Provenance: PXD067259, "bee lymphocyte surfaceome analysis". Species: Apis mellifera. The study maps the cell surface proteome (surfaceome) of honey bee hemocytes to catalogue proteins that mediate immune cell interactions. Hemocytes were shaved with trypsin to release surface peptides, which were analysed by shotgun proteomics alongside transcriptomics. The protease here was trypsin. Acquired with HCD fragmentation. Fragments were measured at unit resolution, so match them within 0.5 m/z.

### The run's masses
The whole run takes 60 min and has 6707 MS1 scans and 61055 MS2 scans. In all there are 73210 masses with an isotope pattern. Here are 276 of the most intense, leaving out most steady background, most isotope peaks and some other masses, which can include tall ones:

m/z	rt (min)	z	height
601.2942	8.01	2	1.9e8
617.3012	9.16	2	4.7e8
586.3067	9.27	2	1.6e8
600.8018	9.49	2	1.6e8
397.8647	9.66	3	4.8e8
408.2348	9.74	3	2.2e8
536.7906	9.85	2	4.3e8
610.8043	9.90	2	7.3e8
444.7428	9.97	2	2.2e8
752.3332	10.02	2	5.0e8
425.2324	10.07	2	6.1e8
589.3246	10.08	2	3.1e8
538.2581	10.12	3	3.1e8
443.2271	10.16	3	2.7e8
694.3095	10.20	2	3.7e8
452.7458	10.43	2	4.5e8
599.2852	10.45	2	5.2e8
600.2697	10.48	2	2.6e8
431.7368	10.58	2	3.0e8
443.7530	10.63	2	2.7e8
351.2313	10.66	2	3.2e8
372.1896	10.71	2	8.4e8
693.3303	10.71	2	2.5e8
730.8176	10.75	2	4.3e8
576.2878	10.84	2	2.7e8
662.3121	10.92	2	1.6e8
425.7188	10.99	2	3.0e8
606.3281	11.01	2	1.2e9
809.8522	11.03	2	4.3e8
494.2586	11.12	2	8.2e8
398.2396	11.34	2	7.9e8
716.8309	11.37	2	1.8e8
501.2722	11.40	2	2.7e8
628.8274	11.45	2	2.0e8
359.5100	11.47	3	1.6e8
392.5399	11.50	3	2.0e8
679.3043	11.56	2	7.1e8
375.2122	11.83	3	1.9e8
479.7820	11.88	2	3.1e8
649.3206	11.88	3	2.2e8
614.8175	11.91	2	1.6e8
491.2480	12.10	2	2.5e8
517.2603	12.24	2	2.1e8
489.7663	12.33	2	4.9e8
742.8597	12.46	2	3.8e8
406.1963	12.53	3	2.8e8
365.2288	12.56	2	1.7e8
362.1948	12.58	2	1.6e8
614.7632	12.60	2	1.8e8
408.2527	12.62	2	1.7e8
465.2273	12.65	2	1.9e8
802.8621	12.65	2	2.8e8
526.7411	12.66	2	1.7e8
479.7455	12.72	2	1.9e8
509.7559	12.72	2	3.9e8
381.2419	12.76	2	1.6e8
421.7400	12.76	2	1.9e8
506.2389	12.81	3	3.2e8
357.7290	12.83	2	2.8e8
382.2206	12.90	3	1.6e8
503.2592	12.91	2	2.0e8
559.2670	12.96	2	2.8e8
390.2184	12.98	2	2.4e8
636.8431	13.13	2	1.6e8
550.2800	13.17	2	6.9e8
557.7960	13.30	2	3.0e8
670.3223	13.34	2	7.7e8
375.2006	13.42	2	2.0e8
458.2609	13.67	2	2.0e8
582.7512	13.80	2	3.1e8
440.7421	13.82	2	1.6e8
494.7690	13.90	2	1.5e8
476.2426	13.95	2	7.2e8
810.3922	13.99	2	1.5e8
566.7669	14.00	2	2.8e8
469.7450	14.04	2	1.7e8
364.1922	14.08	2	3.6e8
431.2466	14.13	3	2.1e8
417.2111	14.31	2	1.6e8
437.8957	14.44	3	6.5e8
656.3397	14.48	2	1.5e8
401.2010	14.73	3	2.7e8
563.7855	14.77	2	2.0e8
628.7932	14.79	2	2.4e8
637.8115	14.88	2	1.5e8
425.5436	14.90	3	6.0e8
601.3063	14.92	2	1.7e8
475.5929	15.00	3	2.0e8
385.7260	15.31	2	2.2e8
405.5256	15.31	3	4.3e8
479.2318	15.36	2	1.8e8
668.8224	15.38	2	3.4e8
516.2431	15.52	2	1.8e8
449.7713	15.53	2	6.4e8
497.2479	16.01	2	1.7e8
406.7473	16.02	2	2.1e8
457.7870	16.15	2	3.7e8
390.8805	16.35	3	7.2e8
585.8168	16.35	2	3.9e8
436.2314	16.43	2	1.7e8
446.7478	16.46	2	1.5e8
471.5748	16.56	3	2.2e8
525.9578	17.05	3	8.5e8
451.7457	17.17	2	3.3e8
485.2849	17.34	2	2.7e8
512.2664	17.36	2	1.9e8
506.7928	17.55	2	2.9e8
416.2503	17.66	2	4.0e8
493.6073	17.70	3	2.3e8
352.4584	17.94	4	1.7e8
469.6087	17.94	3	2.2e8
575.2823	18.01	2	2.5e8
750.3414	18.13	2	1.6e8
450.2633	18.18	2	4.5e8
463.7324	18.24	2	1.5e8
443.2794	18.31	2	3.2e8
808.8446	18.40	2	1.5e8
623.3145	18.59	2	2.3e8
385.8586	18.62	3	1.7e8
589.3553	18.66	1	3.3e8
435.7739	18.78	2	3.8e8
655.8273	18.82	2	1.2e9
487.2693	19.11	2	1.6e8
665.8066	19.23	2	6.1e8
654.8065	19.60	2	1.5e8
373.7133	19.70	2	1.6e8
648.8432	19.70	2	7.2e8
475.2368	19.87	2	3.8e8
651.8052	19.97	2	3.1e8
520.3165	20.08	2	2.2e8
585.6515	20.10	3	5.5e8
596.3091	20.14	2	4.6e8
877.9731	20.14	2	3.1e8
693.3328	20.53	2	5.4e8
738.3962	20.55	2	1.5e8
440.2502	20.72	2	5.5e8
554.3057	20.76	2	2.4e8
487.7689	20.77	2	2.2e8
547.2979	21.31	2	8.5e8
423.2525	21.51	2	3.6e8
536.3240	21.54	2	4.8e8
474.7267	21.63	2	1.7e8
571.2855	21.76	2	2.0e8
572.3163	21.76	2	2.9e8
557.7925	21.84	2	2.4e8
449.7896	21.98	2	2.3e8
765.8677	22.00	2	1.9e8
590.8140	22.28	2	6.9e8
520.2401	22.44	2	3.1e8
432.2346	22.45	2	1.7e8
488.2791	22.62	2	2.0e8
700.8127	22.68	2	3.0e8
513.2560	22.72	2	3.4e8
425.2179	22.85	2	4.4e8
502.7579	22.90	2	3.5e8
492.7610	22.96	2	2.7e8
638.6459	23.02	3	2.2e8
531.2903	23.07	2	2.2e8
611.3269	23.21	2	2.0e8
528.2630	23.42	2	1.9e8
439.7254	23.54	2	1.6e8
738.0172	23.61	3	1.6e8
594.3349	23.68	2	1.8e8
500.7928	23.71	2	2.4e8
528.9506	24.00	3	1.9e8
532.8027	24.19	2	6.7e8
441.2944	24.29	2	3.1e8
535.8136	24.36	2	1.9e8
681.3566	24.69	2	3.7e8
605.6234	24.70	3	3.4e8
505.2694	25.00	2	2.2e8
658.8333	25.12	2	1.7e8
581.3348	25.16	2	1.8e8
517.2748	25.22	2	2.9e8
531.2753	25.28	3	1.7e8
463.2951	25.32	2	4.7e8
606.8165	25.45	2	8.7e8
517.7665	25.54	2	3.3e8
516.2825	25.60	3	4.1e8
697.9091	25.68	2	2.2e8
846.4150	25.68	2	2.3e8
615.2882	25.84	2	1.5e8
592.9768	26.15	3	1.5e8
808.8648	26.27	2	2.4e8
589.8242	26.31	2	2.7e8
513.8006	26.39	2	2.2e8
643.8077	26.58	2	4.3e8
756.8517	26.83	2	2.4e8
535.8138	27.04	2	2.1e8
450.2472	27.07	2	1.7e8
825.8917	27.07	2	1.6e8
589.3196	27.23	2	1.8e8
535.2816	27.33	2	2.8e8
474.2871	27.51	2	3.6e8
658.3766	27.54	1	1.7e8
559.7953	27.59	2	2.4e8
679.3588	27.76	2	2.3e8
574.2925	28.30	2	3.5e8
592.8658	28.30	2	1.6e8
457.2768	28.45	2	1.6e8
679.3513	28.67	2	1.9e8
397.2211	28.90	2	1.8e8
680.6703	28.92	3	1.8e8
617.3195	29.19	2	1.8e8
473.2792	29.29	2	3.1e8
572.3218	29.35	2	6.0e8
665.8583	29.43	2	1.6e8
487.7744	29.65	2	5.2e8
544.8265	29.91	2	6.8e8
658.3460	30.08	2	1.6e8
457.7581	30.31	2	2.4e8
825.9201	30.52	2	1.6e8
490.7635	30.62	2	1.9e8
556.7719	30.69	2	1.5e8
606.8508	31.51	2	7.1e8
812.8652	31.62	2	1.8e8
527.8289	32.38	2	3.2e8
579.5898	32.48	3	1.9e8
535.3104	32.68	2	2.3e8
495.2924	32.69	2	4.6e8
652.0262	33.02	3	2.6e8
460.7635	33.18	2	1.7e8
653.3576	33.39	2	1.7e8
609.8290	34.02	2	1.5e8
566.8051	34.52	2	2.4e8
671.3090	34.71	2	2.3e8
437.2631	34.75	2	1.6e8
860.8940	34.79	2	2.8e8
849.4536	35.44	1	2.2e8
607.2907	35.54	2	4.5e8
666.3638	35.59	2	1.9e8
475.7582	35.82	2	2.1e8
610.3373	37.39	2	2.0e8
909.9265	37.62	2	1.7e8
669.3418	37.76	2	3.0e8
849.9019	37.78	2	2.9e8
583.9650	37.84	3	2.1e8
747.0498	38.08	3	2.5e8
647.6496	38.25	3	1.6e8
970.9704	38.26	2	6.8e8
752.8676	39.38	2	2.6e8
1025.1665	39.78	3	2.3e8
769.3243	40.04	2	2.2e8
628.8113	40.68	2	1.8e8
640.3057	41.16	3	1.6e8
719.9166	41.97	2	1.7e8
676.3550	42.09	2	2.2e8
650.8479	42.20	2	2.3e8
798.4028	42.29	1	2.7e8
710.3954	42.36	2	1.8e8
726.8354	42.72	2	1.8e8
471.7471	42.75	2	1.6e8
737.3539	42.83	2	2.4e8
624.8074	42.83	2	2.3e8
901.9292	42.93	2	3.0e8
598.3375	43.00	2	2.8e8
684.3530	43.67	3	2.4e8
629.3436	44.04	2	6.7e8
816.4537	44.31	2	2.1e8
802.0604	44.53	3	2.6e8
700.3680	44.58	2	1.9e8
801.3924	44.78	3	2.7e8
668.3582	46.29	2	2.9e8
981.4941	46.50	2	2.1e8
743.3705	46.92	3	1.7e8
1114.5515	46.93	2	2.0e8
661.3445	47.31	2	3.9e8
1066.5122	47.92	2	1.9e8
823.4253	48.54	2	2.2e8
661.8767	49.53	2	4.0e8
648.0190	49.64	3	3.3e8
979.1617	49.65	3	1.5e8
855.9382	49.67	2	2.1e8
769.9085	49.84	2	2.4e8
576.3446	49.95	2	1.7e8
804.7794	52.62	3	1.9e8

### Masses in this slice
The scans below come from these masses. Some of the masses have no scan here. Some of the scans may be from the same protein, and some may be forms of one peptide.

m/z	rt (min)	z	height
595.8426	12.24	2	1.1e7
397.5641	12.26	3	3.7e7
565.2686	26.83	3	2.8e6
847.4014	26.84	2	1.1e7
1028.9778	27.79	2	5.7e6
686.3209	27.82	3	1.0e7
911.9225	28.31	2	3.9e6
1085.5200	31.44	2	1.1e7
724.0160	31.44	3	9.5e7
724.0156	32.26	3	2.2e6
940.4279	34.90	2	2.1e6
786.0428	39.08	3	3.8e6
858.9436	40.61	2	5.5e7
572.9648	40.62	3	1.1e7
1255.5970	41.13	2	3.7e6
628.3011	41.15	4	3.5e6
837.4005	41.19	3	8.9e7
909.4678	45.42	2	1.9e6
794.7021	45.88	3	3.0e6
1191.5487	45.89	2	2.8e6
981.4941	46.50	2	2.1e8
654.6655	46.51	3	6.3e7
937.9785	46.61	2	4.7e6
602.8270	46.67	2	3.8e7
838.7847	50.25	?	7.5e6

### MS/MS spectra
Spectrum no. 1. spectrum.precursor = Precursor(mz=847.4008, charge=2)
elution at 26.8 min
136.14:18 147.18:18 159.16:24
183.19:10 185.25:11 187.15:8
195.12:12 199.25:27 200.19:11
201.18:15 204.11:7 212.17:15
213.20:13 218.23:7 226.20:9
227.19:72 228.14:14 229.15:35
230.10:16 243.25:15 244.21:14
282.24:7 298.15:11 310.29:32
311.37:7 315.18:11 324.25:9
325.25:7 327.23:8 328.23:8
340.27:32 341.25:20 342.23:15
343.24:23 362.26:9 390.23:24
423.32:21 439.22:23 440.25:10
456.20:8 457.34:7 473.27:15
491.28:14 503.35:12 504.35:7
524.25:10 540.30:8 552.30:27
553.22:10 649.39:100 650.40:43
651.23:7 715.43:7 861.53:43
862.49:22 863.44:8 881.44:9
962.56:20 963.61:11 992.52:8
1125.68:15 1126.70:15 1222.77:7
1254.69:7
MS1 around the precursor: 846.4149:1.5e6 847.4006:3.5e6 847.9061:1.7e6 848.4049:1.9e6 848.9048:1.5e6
Peak labels:
ion	m/z
y1	147.18
y2	310.29
y3	423.32
y5	649.39
y7	861.53
y8	962.56
y9	1125.68
y10	1254.69
b2	229.15
b3	343.24
b4	440.25
b6-NH3	715.43
a2	201.18
a3	315.18
b5-NH3 or y4	552.30
immonium Y	136.14
y5 isotope	650.40
y7 isotope	862.49
y8 isotope	963.61
Proposed peptide: IDNPEYTPDPELYK [99%]
Source protein: Calreticulin (409165, A0A7M7GLV6)

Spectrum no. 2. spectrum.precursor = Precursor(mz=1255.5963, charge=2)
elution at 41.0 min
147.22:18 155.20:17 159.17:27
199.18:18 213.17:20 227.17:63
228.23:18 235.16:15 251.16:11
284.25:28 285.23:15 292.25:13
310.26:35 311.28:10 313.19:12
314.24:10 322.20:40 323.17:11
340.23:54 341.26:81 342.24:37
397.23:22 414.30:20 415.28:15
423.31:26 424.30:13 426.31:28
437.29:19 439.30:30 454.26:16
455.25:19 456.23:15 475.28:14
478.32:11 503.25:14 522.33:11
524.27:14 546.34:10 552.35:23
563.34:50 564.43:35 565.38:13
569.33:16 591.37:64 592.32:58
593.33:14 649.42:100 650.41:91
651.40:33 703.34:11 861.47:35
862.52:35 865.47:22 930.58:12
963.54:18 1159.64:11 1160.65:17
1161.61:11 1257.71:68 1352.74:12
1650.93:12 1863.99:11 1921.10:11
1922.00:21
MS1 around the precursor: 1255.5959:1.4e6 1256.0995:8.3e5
Relative to scan 1, this peptide measures about 816.39 Da heavier. Recurring here: scan 1's y1, y2, y3, y5 and y7. Moved by the same mass: that scan's b3 to 1159.64 (b10 here).
Peak labels:
ion	m/z
y1	147.22
y2	310.26
y3	423.31
y4	552.35
y5	649.42
y7	861.47
b2	155.20
b3	341.26
b4	454.26
b5	591.37
b8	930.58
b10	1159.64
y2-H2O	292.25
b4-NH3	437.29
a3	313.19
a4	426.31
a5	563.34
immonium W	159.17
Proposed peptide: GPWIHPEIDNPEYTPDPELYK [99%]
Source protein: Calreticulin (409165, A0A7M7GLV6)

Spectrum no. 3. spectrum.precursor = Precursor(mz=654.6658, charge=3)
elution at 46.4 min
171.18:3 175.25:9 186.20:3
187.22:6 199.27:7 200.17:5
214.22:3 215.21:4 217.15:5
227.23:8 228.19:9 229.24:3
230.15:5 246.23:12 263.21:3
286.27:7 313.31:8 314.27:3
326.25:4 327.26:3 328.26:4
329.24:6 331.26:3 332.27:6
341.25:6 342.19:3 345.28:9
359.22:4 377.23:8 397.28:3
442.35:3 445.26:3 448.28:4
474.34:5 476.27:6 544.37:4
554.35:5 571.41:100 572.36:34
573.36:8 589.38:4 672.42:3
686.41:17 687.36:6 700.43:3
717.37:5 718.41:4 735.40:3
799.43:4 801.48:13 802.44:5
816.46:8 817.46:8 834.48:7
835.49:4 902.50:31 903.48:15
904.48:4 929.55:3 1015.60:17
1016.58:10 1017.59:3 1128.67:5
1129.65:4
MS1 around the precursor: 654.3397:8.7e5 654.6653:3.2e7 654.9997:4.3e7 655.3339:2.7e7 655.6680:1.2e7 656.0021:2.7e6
Peak labels:
ion	m/z
y1	175.25
y3	345.28
y5	571.41
y5++	286.27
y6	686.41
y7	801.48
y8	902.50
y9	1015.60
y10	1128.67
b4	359.22
b7	735.40
b8	834.48
y3-NH3	328.26
y5-NH3	554.35
b4-H2O	341.25
b7-H2O	717.37
b8-H2O	816.46
b3-H2O or y2-H2O	228.19
y2 or b3	246.23
y5 isotope	572.36
y6 isotope	687.36
b8 isotope	835.49
y8 isotope	903.48
y9 isotope	1016.58
y10 isotope	1129.65
Proposed peptide: SGTIFDNVLITDDPEVAR [99%]
Source protein: Calreticulin (409165, A0A7M7GLV6)

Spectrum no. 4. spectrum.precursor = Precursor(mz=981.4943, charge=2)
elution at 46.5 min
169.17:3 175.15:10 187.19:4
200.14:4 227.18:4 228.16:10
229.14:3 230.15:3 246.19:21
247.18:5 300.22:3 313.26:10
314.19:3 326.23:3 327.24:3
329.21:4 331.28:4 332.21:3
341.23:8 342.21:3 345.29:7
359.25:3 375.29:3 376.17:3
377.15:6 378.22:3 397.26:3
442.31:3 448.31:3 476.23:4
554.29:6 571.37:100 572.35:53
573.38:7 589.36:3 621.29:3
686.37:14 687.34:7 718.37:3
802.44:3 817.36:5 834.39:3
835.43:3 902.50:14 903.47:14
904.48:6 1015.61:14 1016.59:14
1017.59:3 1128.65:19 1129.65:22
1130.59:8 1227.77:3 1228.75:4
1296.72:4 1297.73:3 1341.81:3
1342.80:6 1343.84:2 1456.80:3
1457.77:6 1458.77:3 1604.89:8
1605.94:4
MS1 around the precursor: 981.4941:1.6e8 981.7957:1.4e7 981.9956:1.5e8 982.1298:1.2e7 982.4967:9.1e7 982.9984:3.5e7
The same neutral mass as scan 3, at another charge and at about the same time. Shared peaks include scan 3's b8, y1, y3, y5, y6, y8, y9 and y10.
Peak labels:
ion	m/z
y1	175.15
y3	345.29
y5	571.37
y6	686.37
y8	902.50
y9	1015.61
y10	1128.65
y11	1227.77
y12	1341.81
y13	1456.80
y14++	802.44
b4	359.25
b6	621.29
b8	834.39
y5-NH3	554.29
b4-H2O	341.23
b7-NH3	718.37
b8-NH3	817.36
a4	331.28
b3-H2O or y2-H2O	228.16
b3 or y2	246.19
y6 isotope	687.34
Proposed peptide: SGTIFDNVLITDDPEVAR [98%]
Source protein: Calreticulin (409165, A0A7M7GLV6)

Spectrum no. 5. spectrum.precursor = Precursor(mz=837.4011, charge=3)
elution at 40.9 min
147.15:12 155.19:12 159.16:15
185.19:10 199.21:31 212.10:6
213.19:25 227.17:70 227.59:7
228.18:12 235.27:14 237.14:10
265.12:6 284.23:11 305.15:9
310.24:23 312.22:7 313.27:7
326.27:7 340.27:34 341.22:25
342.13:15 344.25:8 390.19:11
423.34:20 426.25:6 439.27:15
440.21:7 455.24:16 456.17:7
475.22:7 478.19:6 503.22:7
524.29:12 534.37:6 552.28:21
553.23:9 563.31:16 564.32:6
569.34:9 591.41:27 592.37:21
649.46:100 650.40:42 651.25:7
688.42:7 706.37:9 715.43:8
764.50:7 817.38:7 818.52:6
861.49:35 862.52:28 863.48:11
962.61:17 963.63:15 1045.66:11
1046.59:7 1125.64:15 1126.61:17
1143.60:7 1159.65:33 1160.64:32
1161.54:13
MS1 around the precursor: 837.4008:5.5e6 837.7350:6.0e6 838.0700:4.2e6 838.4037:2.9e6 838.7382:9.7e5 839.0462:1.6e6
The same neutral mass as scan 2, at another charge and at about the same time. The peaks in common include scan 2's b5, b10, y1, y2, y3, y4, y5 and y7.
Peak labels:
ion	m/z
y1	147.15
y2	310.24
y3	423.34
y4	552.28
y5	649.46
y6	764.50
y7	861.49
y8	962.61
y9	1125.64
b2	155.19
b5	591.41
b6	688.42
b7	817.38
b9	1045.66
b10	1159.65
y4-H2O	534.37
y9++ or a5	563.31
immonium W	159.16
y4 isotope	553.23
y5 isotope	650.40
b9 isotope	1046.59
Proposed peptide: GPWIHPEIDNPEYTPDPELYK [99%]
Source protein: Calreticulin (409165, A0A7M7GLV6)

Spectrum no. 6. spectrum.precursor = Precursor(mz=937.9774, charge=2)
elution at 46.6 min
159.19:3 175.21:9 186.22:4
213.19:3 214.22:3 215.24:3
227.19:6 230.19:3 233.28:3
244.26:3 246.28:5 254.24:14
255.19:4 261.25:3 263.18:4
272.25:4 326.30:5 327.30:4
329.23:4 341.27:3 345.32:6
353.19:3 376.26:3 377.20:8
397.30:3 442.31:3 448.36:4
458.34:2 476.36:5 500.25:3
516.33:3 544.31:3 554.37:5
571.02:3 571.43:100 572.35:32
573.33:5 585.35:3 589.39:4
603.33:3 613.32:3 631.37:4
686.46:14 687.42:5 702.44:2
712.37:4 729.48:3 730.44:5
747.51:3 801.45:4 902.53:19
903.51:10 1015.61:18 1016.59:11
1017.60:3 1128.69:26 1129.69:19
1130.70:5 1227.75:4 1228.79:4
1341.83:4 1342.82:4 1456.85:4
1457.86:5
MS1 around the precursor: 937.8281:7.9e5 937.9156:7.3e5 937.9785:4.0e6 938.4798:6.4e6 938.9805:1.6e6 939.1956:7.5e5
Relative to scan 4, the neutral mass is about 87.03 Da lighter. The peaks in common include that scan's y5, y6, y8, y9, y10, y11, y12 and y13. Moved by the same mass: that scan's b4 to 272.25 (b3 here), b8 to 747.51 (b7 here).
Peak labels:
ion	m/z
y1	175.21
y2	246.28
y3	345.32
y5	571.43
y6	686.46
y7	801.45
y8	902.53
y9	1015.61
y10	1128.69
y11	1227.75
y12	1341.83
y13	1456.85
b2	159.19
b3	272.25
b7	747.51
y5-NH3	554.37
b3-H2O	254.24
b5-H2O	516.33
b6-NH3	631.37
b7-H2O	729.48
b7-NH3	730.44
a3	244.26
y5 isotope	572.35
y6 isotope	687.42
y8 isotope	903.51
y9 isotope	1016.59
y10 isotope	1129.69
y11 isotope	1228.79
y13 isotope	1457.86
Proposed peptide: GTIFDNVLITDDPEVAR [99%]
Source protein: Calreticulin (409165, A0A7M7GLV6)

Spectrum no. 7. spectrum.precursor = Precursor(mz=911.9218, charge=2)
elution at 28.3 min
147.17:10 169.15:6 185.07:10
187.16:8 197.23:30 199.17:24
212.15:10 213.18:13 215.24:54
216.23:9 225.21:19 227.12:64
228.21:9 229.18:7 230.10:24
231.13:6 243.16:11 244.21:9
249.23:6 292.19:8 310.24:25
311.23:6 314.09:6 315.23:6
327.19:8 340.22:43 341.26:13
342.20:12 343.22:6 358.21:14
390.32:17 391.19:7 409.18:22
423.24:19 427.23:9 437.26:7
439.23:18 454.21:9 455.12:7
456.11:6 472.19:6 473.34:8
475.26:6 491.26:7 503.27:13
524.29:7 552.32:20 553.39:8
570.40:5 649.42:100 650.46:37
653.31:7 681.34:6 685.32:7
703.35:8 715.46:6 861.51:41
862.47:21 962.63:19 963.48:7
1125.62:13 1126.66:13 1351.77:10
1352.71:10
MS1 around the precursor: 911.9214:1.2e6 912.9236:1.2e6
Compared with scan 1, the neutral mass is about 129.04 Da heavier. Shared peaks include that scan's y1, y2, y3, y5, y7, y8 and y9. Shifted by that mass: that scan's b2 to 358.21 (b3 here), b3 to 472.19 (b4 here).
Peak labels:
ion	m/z
y1	147.17
y2	310.24
y3	423.24
y5	649.42
y7	861.51
y8	962.63
y9	1125.62
y11	1351.77
b2	243.16
b3	358.21
b4	472.19
y2-H2O	292.19
b2-H2O	225.21
b3-H2O	340.22
b4-H2O	454.21
b6-NH3	681.34
a2	215.24
y4 or b5-NH3	552.32
y5 isotope	650.46
y7 isotope	862.47
y8 isotope	963.48
y11 isotope	1352.71
Proposed peptide: EIDNPEYTPDPELYK [99%]
Source protein: Calreticulin (409165, A0A7M7GLV6)

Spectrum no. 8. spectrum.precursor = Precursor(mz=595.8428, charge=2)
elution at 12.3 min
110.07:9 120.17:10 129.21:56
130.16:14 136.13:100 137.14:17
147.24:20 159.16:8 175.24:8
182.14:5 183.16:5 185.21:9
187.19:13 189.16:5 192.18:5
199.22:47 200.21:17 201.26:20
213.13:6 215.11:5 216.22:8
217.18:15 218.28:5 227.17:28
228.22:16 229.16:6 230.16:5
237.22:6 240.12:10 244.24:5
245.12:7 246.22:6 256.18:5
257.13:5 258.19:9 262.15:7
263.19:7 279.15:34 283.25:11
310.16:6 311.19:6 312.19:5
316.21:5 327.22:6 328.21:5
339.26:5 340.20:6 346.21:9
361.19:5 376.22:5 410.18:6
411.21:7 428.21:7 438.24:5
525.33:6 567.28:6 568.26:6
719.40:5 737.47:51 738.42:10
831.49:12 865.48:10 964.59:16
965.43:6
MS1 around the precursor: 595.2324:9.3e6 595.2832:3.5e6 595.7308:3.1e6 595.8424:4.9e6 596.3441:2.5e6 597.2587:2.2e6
Peak labels:
ion	m/z
y1	147.24
y2	310.16
y3	411.21
y4	525.33
y6	737.47
y7	865.48
y8	964.59
b2	227.17
y1-H2O	129.21
y6-H2O	719.40
a2	199.22
immonium Y	136.13
y6 isotope	738.42
y8 isotope	965.43
Proposed peptide: LIVKPDNTYK [99%]
Source protein: Calreticulin (409165, A0A7M7GLV6)

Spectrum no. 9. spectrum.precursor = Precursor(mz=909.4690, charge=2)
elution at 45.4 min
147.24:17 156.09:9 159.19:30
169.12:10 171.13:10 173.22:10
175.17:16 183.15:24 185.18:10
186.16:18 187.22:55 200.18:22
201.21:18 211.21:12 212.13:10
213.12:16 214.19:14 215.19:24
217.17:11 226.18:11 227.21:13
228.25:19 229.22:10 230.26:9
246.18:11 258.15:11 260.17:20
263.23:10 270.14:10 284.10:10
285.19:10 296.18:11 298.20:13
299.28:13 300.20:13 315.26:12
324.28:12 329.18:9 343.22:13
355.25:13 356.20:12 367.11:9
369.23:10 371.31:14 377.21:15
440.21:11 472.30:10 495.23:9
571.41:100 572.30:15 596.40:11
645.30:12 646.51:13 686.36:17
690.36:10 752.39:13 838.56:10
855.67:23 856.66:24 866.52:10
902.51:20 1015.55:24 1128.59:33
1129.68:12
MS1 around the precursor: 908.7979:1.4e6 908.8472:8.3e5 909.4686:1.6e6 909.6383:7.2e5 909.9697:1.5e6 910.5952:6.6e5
Relative to scan 6, this peptide measures about 57.02 Da lighter. Shared peaks include scan 6's y1, y2, y5, y6, y8, y9 and y10. Moved by the same mass: scan 6's b3 to 215.19 (b2 here), b7 to 690.36 (b6 here).
Peak labels:
ion	m/z
y1	175.17
y2	246.18
y5	571.41
y6	686.36
y8	902.51
y9	1015.55
y10	1128.59
b2	215.19
b6	690.36
y2-H2O	228.25
a2	187.22
y5 isotope	572.30
y10 isotope	1129.68
Proposed peptide: TIFDNVLITDDPEVAR [99%]
Source protein: Calreticulin (409165, A0A7M7GLV6)

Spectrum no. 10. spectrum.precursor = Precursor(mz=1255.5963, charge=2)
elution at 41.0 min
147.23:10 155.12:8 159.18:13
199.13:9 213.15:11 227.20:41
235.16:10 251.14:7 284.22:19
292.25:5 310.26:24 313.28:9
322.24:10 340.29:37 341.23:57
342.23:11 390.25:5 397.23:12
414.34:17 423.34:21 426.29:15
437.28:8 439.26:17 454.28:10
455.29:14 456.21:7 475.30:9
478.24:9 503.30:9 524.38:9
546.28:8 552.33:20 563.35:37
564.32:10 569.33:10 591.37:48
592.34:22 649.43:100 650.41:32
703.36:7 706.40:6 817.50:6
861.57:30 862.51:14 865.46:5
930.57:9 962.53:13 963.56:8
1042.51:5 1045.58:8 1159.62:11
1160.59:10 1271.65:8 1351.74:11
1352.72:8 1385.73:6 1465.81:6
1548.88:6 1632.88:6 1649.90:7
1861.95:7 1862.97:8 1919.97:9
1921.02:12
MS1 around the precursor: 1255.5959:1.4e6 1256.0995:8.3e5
The same precursor as scan 2 and at about the same time. The peaks in common include scan 2's b8, b10, y1, y2, y3, y4, y5 and y7.
Peak labels:
ion	m/z
y1	147.23
y2	310.26
y3	423.34
y4	552.33
y5	649.43
y7	861.57
y8	962.53
y11	1351.74
y12	1465.81
y16	1919.97
b2	155.12
b3	341.23
b4	454.28
b5	591.37
b7	817.50
b8	930.57
b9	1045.58
b10	1159.62
b12	1385.73
b13	1548.88
b14	1649.90
b16	1861.95
y2-H2O	292.25
b4-NH3	437.28
b14-NH3	1632.88
a3	313.28
a4	426.29
a5	563.35
immonium W	159.18
b5 isotope	592.34
y5 isotope	650.41
y7 isotope	862.51
y8 isotope	963.56
b10 isotope	1160.59
y11 isotope	1352.72
b16 isotope	1862.97
y16 isotope	1921.02
Proposed peptide: GPWIHPEIDNPEYTPDPELYK [99%]
Source protein: Calreticulin (409165, A0A7M7GLV6)

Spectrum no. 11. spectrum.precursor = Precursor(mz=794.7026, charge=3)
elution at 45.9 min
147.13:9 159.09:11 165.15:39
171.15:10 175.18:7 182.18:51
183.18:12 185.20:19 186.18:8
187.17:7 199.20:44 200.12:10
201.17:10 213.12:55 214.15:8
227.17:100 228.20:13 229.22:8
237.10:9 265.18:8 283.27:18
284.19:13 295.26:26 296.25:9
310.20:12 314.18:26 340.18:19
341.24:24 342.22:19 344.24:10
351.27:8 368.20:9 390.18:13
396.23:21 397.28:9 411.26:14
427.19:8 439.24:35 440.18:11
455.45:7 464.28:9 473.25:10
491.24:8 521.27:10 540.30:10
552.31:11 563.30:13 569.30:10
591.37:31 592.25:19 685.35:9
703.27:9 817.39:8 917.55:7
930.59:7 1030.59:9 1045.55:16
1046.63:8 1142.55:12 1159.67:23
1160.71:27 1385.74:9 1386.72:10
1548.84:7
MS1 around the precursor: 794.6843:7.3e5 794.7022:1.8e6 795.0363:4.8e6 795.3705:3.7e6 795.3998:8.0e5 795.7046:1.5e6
Compared with scan 2, the neutral mass is about 128.09 Da lighter. Shared peaks include scan 2's b3, b5, b8 and b10. Shifted by that mass: scan 2's y2 to 182.18 (y1 here), y3 to 295.26 (y2 here), y5 to 521.27 (y4 here).
Peak labels:
ion	m/z
y1	182.18
y2	295.26
y4	521.27
b3	341.24
b3++	171.15
b5	591.37
b7	817.39
b8	930.59
b9	1045.55
b10	1159.67
b12	1385.74
b13	1548.84
y1-NH3	165.15
b10-NH3	1142.55
immonium W	159.09
b9 isotope	1046.63
Proposed peptide: GPWIHPEIDNPEYTPDPELY [99%]
Source protein: Calreticulin (409165, A0A7M7GLV6)

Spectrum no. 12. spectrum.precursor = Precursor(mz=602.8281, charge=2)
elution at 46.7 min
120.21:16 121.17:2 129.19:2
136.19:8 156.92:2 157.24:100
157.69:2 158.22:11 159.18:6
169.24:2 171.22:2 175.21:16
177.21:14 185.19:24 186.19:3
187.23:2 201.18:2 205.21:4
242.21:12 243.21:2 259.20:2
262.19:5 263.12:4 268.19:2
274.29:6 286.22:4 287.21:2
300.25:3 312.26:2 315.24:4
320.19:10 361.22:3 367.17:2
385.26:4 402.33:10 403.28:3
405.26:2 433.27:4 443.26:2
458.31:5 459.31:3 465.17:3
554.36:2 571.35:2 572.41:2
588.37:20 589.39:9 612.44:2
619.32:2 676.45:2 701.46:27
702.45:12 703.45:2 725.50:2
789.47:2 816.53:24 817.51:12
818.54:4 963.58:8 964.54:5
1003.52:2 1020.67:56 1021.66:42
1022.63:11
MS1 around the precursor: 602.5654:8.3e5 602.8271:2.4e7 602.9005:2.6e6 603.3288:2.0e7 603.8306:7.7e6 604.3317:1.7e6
Peak labels:
ion	m/z
y1	175.21
y2	274.29
y3	402.33
y4	588.37
y5	701.46
y6	816.53
y7	963.58
y8	1020.67
b2	185.19
b3	242.21
y3-NH3	385.26
y4-NH3	571.35
a2	157.24
a4	361.22
immonium F	120.21
y3 isotope	403.28
y4 isotope	589.39
y5 isotope	702.45
y6 isotope	817.51
y7 isotope	964.54
y8 isotope	1021.66
Proposed peptide: AIGFDLWQVR [99%]
Source protein: Calreticulin (409165, A0A7M7GLV6)

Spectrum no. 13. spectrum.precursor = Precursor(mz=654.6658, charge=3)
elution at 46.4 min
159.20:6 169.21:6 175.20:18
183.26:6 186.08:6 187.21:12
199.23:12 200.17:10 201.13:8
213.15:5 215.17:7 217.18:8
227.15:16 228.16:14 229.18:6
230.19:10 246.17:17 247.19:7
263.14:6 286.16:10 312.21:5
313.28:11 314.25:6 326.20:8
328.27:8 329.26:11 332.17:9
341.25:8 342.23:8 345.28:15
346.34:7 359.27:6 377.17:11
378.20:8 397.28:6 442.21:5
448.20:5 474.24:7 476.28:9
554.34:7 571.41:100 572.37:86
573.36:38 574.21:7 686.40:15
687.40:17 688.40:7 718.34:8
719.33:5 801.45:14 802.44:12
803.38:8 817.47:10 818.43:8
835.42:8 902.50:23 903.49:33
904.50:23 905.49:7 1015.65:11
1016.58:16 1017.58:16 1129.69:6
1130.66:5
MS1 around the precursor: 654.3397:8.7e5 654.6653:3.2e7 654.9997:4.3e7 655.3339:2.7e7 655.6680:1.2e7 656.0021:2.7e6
Same precursor as scan 3 and at about the same time. Shared peaks include scan 3's y1, y3, y5, y5++, y6, y7, y8 and y9.
Peak labels:
ion	m/z
y1	175.20
y3	345.28
y5	571.41
y5++	286.16
y6	686.40
y7	801.45
y8	902.50
y9	1015.65
b4	359.27
y3-NH3	328.27
y5-NH3	554.34
b4-H2O	341.25
b7-NH3	718.34
b8-NH3	817.47
b13-H2O++	687.40
b3 or y2	246.17
Proposed peptide: SGTIFDNVLITDDPEVAR [99%]
Source protein: Calreticulin (409165, A0A7M7GLV6)

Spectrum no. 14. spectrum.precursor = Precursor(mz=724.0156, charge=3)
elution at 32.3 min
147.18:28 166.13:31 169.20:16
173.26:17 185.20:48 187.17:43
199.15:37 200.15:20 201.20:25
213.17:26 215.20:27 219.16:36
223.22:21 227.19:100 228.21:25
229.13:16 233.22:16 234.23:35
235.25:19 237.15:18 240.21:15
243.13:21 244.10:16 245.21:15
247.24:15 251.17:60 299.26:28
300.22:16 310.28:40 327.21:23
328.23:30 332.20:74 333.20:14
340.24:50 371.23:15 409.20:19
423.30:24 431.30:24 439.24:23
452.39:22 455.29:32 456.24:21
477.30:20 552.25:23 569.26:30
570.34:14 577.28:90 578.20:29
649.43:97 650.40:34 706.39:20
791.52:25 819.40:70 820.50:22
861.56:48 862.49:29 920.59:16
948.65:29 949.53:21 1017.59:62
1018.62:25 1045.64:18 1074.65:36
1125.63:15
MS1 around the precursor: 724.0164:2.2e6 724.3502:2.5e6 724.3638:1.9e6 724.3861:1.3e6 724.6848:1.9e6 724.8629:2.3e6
Relative to scan 2, this peptide measures about 340.15 Da lighter. The peaks in common include that scan's y1, y2, y3, y4, y5 and y7. Shifted by that mass: that scan's b5 to 251.17 (b2 here), b10 to 819.40 (b7 here).
Peak labels:
ion	m/z
y1	147.18
y2	310.28
y3	423.30
y4	552.25
y5	649.43
y7	861.56
y7++	431.30
y9	1125.63
b2	251.17
b4	477.30
b7	819.40
b9	1045.64
b2-H2O	233.22
a2	223.22
y5 isotope	650.40
b7 isotope	820.50
y7 isotope	862.49
Proposed peptide: IHPEIDNPEYTPDPELYK [99%]
Source protein: Calreticulin (409165, A0A7M7GLV6)

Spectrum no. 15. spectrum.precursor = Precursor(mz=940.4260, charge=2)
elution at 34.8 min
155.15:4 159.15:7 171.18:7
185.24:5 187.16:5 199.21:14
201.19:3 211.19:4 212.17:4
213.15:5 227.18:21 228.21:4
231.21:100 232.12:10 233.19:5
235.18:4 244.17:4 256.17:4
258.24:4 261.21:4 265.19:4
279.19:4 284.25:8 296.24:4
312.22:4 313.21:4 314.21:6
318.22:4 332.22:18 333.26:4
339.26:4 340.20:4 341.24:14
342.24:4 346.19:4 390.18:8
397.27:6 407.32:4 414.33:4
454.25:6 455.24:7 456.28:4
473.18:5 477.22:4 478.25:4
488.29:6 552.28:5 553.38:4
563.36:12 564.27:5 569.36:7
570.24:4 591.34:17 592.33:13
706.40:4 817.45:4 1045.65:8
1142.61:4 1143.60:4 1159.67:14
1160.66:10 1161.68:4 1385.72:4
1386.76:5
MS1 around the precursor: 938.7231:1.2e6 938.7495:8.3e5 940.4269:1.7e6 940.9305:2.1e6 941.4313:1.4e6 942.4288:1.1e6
Compared with scan 11, the neutral mass is about 502.25 Da lighter. The peaks in common include that scan's b3, b5, b9, b10 and b12.
Peak labels:
ion	m/z
y2	231.21
y3	332.22
b2	155.15
b3	341.24
b4	454.25
b5	591.34
b9	1045.65
b10	1159.67
b12	1385.72
y2-H2O	213.15
y3-H2O	314.21
y4-H2O	477.22
b10-NH3	1142.61
a3	313.21
a5	563.36
immonium W	159.15
b10 isotope	1160.66
Proposed peptide: GPWIHPEIDNPEYTPD [99%]
Source protein: Calreticulin (409165, A0A7M7GLV6)

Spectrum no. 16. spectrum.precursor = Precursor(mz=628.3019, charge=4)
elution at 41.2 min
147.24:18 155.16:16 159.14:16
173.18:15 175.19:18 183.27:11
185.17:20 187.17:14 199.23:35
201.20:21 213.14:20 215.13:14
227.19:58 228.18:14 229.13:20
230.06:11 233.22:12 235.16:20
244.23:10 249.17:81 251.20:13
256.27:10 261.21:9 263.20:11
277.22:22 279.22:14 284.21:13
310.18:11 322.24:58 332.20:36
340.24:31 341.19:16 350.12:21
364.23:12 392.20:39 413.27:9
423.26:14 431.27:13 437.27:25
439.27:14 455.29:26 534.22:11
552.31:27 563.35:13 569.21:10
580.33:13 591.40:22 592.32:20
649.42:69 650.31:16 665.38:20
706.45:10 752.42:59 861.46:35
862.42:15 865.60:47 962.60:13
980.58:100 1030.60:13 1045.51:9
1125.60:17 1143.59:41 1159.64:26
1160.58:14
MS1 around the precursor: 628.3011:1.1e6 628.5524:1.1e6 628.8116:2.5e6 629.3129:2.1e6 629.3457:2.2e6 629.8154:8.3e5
Same neutral mass as scan 2, in a different charge state and at about the same time. Shared peaks include that scan's b5, b10, y1, y2, y3, y4, y5 and y7.
Peak labels:
ion	m/z
y1	147.24
y2	310.18
y3	423.26
y4	552.31
y5	649.42
y7	861.46
y7++	431.27
y8	962.60
y9	1125.60
b2	155.16
b5	591.40
b9	1045.51
b10	1159.64
b10++	580.33
a5 or y9++	563.35
immonium W	159.14
y5 isotope	650.31
y7 isotope	862.42
b10 isotope	1160.58
Proposed peptide: GPWIHPEIDNPEYTPDPELYK [99%]
Source protein: Calreticulin (409165, A0A7M7GLV6)

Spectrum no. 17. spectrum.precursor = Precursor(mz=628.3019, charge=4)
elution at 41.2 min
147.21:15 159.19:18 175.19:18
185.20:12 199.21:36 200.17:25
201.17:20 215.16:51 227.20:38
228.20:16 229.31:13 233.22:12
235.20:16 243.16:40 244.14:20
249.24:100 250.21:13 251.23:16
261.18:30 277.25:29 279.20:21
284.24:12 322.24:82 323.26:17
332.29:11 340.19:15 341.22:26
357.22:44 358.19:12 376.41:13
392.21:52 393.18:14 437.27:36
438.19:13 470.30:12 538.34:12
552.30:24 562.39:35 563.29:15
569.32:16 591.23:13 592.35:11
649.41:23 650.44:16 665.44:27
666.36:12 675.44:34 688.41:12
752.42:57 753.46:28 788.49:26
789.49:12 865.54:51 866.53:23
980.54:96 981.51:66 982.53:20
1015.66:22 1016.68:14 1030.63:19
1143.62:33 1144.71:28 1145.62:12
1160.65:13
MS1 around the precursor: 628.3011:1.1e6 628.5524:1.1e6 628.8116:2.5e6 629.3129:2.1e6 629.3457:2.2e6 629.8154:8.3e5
The same precursor as scan 16 and at about the same time. The peaks in common include scan 16's b5, y1, y4 and y5.
Peak labels:
ion	m/z
y1	147.21
y4	552.30
y5	649.41
b3	341.22
b5	591.23
b6	688.41
immonium W	159.19
Proposed peptide: GPWIHPEIDNPEYTPDPELYK [90%]
Source protein: Calreticulin (409165, A0A7M7GLV6)

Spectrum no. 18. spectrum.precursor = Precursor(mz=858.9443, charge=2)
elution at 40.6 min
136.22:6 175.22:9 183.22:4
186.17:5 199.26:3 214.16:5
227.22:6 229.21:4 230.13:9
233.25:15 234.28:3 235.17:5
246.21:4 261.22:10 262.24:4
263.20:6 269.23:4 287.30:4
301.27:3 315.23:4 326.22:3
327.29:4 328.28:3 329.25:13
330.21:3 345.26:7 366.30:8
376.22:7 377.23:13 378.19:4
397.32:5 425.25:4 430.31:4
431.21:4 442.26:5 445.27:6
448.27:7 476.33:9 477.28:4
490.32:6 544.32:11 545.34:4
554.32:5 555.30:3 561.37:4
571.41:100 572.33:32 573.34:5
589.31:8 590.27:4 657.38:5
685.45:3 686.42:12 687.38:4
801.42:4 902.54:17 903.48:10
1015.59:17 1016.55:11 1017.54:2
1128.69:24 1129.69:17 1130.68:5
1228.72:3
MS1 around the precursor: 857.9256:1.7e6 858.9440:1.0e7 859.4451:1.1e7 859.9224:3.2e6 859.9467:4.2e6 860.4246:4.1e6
Compared with scan 9, the neutral mass is about 101.05 Da lighter. Shared peaks include scan 9's y1, y2, y5, y6, y8, y9 and y10. Moved by the same mass: scan 9's b6 to 589.31 (b5 here).
Peak labels:
ion	m/z
y1	175.22
y2	246.21
y3	345.26
y5	571.41
y6	686.42
y7	801.42
y8	902.54
y9	1015.59
y10	1128.69
b2	261.22
b3	376.22
b4	490.32
b5	589.31
y2-NH3	229.21
y3-H2O	327.29
y5-NH3	554.32
b6-NH3	685.45
a2	233.25
a5	561.37
y5 isotope	572.33
y6 isotope	687.38
y8 isotope	903.48
y9 isotope	1016.55
y10 isotope	1129.69
Proposed peptide: IFDNVLITDDPEVAR [99%]
Source protein: Calreticulin (409165, A0A7M7GLV6)

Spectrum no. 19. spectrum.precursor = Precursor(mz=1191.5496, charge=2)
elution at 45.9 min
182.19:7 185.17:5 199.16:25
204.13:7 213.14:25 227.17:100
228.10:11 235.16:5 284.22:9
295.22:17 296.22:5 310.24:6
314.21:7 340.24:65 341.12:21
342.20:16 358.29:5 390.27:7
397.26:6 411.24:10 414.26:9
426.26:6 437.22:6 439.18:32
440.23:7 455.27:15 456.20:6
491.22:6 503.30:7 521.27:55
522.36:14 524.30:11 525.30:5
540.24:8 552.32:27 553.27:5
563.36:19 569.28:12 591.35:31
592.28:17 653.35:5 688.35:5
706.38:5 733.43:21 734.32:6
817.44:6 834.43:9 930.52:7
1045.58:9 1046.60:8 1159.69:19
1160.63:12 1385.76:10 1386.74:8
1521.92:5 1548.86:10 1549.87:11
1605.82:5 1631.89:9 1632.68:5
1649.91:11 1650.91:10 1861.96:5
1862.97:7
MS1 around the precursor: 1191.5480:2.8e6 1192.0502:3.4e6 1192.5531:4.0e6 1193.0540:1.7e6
Same neutral mass as scan 11, in a different charge state and at about the same time. Recurring here: that scan's b8, b9, b10, b12, b13, y1, y2 and y4.
Peak labels:
ion	m/z
y1	182.19
y2	295.22
y4	521.27
y6	733.43
y7	834.43
b5	591.35
b6	688.35
b7	817.44
b8	930.52
b9	1045.58
b10	1159.69
b12	1385.76
b13	1548.86
b14	1649.91
b16	1861.96
y4-H2O	503.30
b14-H2O	1631.89
a4	426.26
a5	563.36
y4 isotope	522.36
y6 isotope	734.32
b10 isotope	1160.63
b12 isotope	1386.74
b13 isotope	1549.87
b14 isotope	1650.91
b16 isotope	1862.97
Proposed peptide: GPWIHPEIDNPEYTPDPELY [99%]
Source protein: Calreticulin (409165, A0A7M7GLV6)

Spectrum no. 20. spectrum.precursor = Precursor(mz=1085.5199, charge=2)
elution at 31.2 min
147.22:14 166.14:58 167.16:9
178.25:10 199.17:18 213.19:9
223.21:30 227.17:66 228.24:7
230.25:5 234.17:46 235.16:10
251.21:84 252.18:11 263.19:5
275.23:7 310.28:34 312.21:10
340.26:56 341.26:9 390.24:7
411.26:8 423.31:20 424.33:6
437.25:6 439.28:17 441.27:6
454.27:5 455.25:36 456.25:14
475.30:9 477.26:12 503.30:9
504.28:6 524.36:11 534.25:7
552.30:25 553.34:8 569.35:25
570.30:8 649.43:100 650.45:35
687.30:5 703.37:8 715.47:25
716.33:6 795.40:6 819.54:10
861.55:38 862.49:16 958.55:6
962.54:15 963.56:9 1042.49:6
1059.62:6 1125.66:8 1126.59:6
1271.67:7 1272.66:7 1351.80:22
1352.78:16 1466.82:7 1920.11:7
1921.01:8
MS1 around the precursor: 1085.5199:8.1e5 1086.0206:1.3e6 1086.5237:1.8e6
Same neutral mass as scan 14, at another charge. Shared peaks include that scan's b7, y1, y2, y3, y4, y5, y7 and y9.
Peak labels:
ion	m/z
y1	147.22
y2	310.28
y3	423.31
y4	552.30
y5	649.43
y7	861.55
y8	962.54
y9	1125.66
y11	1351.80
y16	1920.11
b2	251.21
b4	477.26
b7	819.54
y4-H2O	534.25
b6-H2O	687.30
a2	223.21
y3 isotope	424.33
y4 isotope	553.34
y5 isotope	650.45
y7 isotope	862.49
y8 isotope	963.56
y9 isotope	1126.59
y11 isotope	1352.78
y16 isotope	1921.01
Proposed peptide: IHPEIDNPEYTPDPELYK [99%]
Source protein: Calreticulin (409165, A0A7M7GLV6)

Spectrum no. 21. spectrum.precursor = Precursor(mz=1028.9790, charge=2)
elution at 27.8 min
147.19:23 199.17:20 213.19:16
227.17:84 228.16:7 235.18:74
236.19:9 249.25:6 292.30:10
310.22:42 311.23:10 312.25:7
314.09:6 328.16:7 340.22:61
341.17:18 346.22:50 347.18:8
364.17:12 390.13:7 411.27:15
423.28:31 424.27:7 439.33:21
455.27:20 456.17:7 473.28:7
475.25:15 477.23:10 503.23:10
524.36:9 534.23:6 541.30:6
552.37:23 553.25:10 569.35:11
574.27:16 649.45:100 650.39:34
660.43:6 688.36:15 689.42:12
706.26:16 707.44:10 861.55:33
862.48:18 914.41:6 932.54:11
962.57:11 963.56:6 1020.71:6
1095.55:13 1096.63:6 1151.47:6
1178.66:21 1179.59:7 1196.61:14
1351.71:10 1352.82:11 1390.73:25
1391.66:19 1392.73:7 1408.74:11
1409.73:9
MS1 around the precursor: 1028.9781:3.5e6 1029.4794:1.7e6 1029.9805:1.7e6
Relative to scan 14, the neutral mass is about 113.08 Da lighter. Recurring here: that scan's y1, y2, y3, y4, y5 and y7. Moved by the same mass: scan 14's b4 to 364.17 (b3 here), b7 to 706.26 (b6 here), b9 to 932.54 (b8 here).
Peak labels:
ion	m/z
y1	147.19
y2	310.22
y3	423.28
y4	552.37
y5	649.45
y7	861.55
y8	962.57
y11	1351.71
b2	235.18
b3	364.17
b4	477.23
b6	706.26
b8	932.54
b9	1095.55
b10	1196.61
b12	1408.74
y2-H2O	292.30
y4-H2O	534.23
b3-H2O	346.22
b5-H2O	574.27
b6-H2O	688.36
b8-H2O	914.41
b10-H2O	1178.66
b12-H2O	1390.73
y3 isotope	424.27
y4 isotope	553.25
y5 isotope	650.39
y7 isotope	862.48
y8 isotope	963.56
b9 isotope	1096.63
b12 isotope	1409.73
Proposed peptide: HPEIDNPEYTPDPELYK [99%]
Source protein: Calreticulin (409165, A0A7M7GLV6)

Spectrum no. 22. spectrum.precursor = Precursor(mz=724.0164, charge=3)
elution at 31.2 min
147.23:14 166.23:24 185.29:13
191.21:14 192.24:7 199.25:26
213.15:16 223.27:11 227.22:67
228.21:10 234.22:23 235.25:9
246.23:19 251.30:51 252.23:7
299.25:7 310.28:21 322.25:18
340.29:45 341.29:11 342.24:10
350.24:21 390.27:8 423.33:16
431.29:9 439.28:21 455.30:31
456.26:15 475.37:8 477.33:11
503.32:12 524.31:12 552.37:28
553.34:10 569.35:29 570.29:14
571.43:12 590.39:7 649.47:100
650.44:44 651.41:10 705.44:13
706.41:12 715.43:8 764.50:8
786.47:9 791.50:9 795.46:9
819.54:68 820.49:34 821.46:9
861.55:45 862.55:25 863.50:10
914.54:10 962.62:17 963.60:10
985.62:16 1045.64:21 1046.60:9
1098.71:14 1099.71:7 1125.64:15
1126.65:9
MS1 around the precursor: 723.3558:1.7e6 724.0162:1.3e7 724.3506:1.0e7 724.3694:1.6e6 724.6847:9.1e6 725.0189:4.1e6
Same neutral mass as scan 20, in a different charge state and at about the same time. The peaks in common include scan 20's y1, y2, y3, y4, y5, y7, y8 and y9.
Peak labels:
ion	m/z
y1	147.23
y2	310.28
y3	423.33
y4	552.37
y5	649.47
y6	764.50
y7	861.55
y7++	431.29
y8	962.62
y9	1125.64
b2	251.30
b4	477.33
b5	590.39
b6	705.44
b7	819.54
b9	1045.64
a2	223.27
y4 isotope	553.34
y5 isotope	650.44
b7 isotope	820.49
y7 isotope	862.55
y8 isotope	963.60
b9 isotope	1046.60
y9 isotope	1126.65
Proposed peptide: IHPEIDNPEYTPDPELYK [99%]
Source protein: Calreticulin (409165, A0A7M7GLV6)

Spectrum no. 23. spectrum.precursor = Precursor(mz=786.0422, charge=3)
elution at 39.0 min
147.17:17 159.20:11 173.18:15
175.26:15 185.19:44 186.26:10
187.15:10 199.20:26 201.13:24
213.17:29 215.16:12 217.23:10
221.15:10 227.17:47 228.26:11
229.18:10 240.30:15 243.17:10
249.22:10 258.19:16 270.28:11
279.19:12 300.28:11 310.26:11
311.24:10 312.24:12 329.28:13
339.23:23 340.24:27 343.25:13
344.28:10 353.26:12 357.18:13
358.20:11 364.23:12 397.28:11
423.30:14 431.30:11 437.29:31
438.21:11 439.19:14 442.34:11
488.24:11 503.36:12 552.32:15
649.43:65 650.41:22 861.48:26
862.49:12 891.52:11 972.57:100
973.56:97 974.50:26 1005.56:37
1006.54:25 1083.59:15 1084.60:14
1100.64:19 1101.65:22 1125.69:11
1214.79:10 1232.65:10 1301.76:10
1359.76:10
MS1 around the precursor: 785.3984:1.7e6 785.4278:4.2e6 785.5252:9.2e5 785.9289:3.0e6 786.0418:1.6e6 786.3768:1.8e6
Relative to scan 2, the neutral mass is about 154.07 Da lighter. The peaks in common include that scan's y1, y2, y3, y4, y5 and y7. Moved by the same mass: scan 2's b4 to 300.28 (b2 here), b5 to 437.29 (b3 here), b10 to 1005.56 (b8 here).
Peak labels:
ion	m/z
y1	147.17
y2	310.26
y3	423.30
y4	552.32
y5	649.43
y7	861.48
y7++	431.30
y9	1125.69
b2	300.28
b3	437.29
b7	891.52
b8	1005.56
b8++	503.36
immonium W	159.20
b3 isotope	438.21
y5 isotope	650.41
y7 isotope	862.49
b8 isotope	1006.54
Proposed peptide: WIHPEIDNPEYTPDPELYK [99%]
Source protein: Calreticulin (409165, A0A7M7GLV6)

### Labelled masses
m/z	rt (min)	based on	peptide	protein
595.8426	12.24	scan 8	LIVKPDNTYK	Calreticulin (A0A7M7GLV6)
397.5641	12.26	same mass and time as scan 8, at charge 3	LIVKPDNTYK	Calreticulin (A0A7M7GLV6)
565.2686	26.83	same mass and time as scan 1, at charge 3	IDNPEYTPDPELYK	Calreticulin (A0A7M7GLV6)
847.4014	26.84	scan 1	IDNPEYTPDPELYK	Calreticulin (A0A7M7GLV6)
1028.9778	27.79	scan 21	HPEIDNPEYTPDPELYK	Calreticulin (A0A7M7GLV6)
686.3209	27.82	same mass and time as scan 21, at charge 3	HPEIDNPEYTPDPELYK	Calreticulin (A0A7M7GLV6)
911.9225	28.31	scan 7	EIDNPEYTPDPELYK	Calreticulin (A0A7M7GLV6)
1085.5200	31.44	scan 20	IHPEIDNPEYTPDPELYK	Calreticulin (A0A7M7GLV6)
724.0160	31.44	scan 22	IHPEIDNPEYTPDPELYK	Calreticulin (A0A7M7GLV6)
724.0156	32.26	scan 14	IHPEIDNPEYTPDPELYK	Calreticulin (A0A7M7GLV6)
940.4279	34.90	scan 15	GPWIHPEIDNPEYTPD	Calreticulin (A0A7M7GLV6)
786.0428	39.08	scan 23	WIHPEIDNPEYTPDPELYK	Calreticulin (A0A7M7GLV6)
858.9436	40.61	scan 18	IFDNVLITDDPEVAR	Calreticulin (A0A7M7GLV6)
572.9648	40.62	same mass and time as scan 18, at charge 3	IFDNVLITDDPEVAR	Calreticulin (A0A7M7GLV6)
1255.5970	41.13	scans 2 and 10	GPWIHPEIDNPEYTPDPELYK	Calreticulin (A0A7M7GLV6)
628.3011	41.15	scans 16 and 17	GPWIHPEIDNPEYTPDPELYK	Calreticulin (A0A7M7GLV6)
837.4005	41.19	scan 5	GPWIHPEIDNPEYTPDPELYK	Calreticulin (A0A7M7GLV6)
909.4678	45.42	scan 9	TIFDNVLITDDPEVAR	Calreticulin (A0A7M7GLV6)
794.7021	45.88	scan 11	GPWIHPEIDNPEYTPDPELY	Calreticulin (A0A7M7GLV6)
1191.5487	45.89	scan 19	GPWIHPEIDNPEYTPDPELY	Calreticulin (A0A7M7GLV6)
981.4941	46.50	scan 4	SGTIFDNVLITDDPEVAR	Calreticulin (A0A7M7GLV6)
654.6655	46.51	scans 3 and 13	SGTIFDNVLITDDPEVAR	Calreticulin (A0A7M7GLV6)
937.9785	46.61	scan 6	GTIFDNVLITDDPEVAR	Calreticulin (A0A7M7GLV6)
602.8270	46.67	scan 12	AIGFDLWQVR	Calreticulin (A0A7M7GLV6)
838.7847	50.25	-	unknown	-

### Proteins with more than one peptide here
- Scans 1, 2, 3, 4, 5, 6, 7, 8, 9, 10, 11, 12, 13, 14, 15, 16, 17, 18, 19, 20, 21, 22 and 23: 14 peptides of Calreticulin (409165, A0A7M7GLV6). These scans cover residues 173-182, 286-306 and 312-339 of its 403 residues.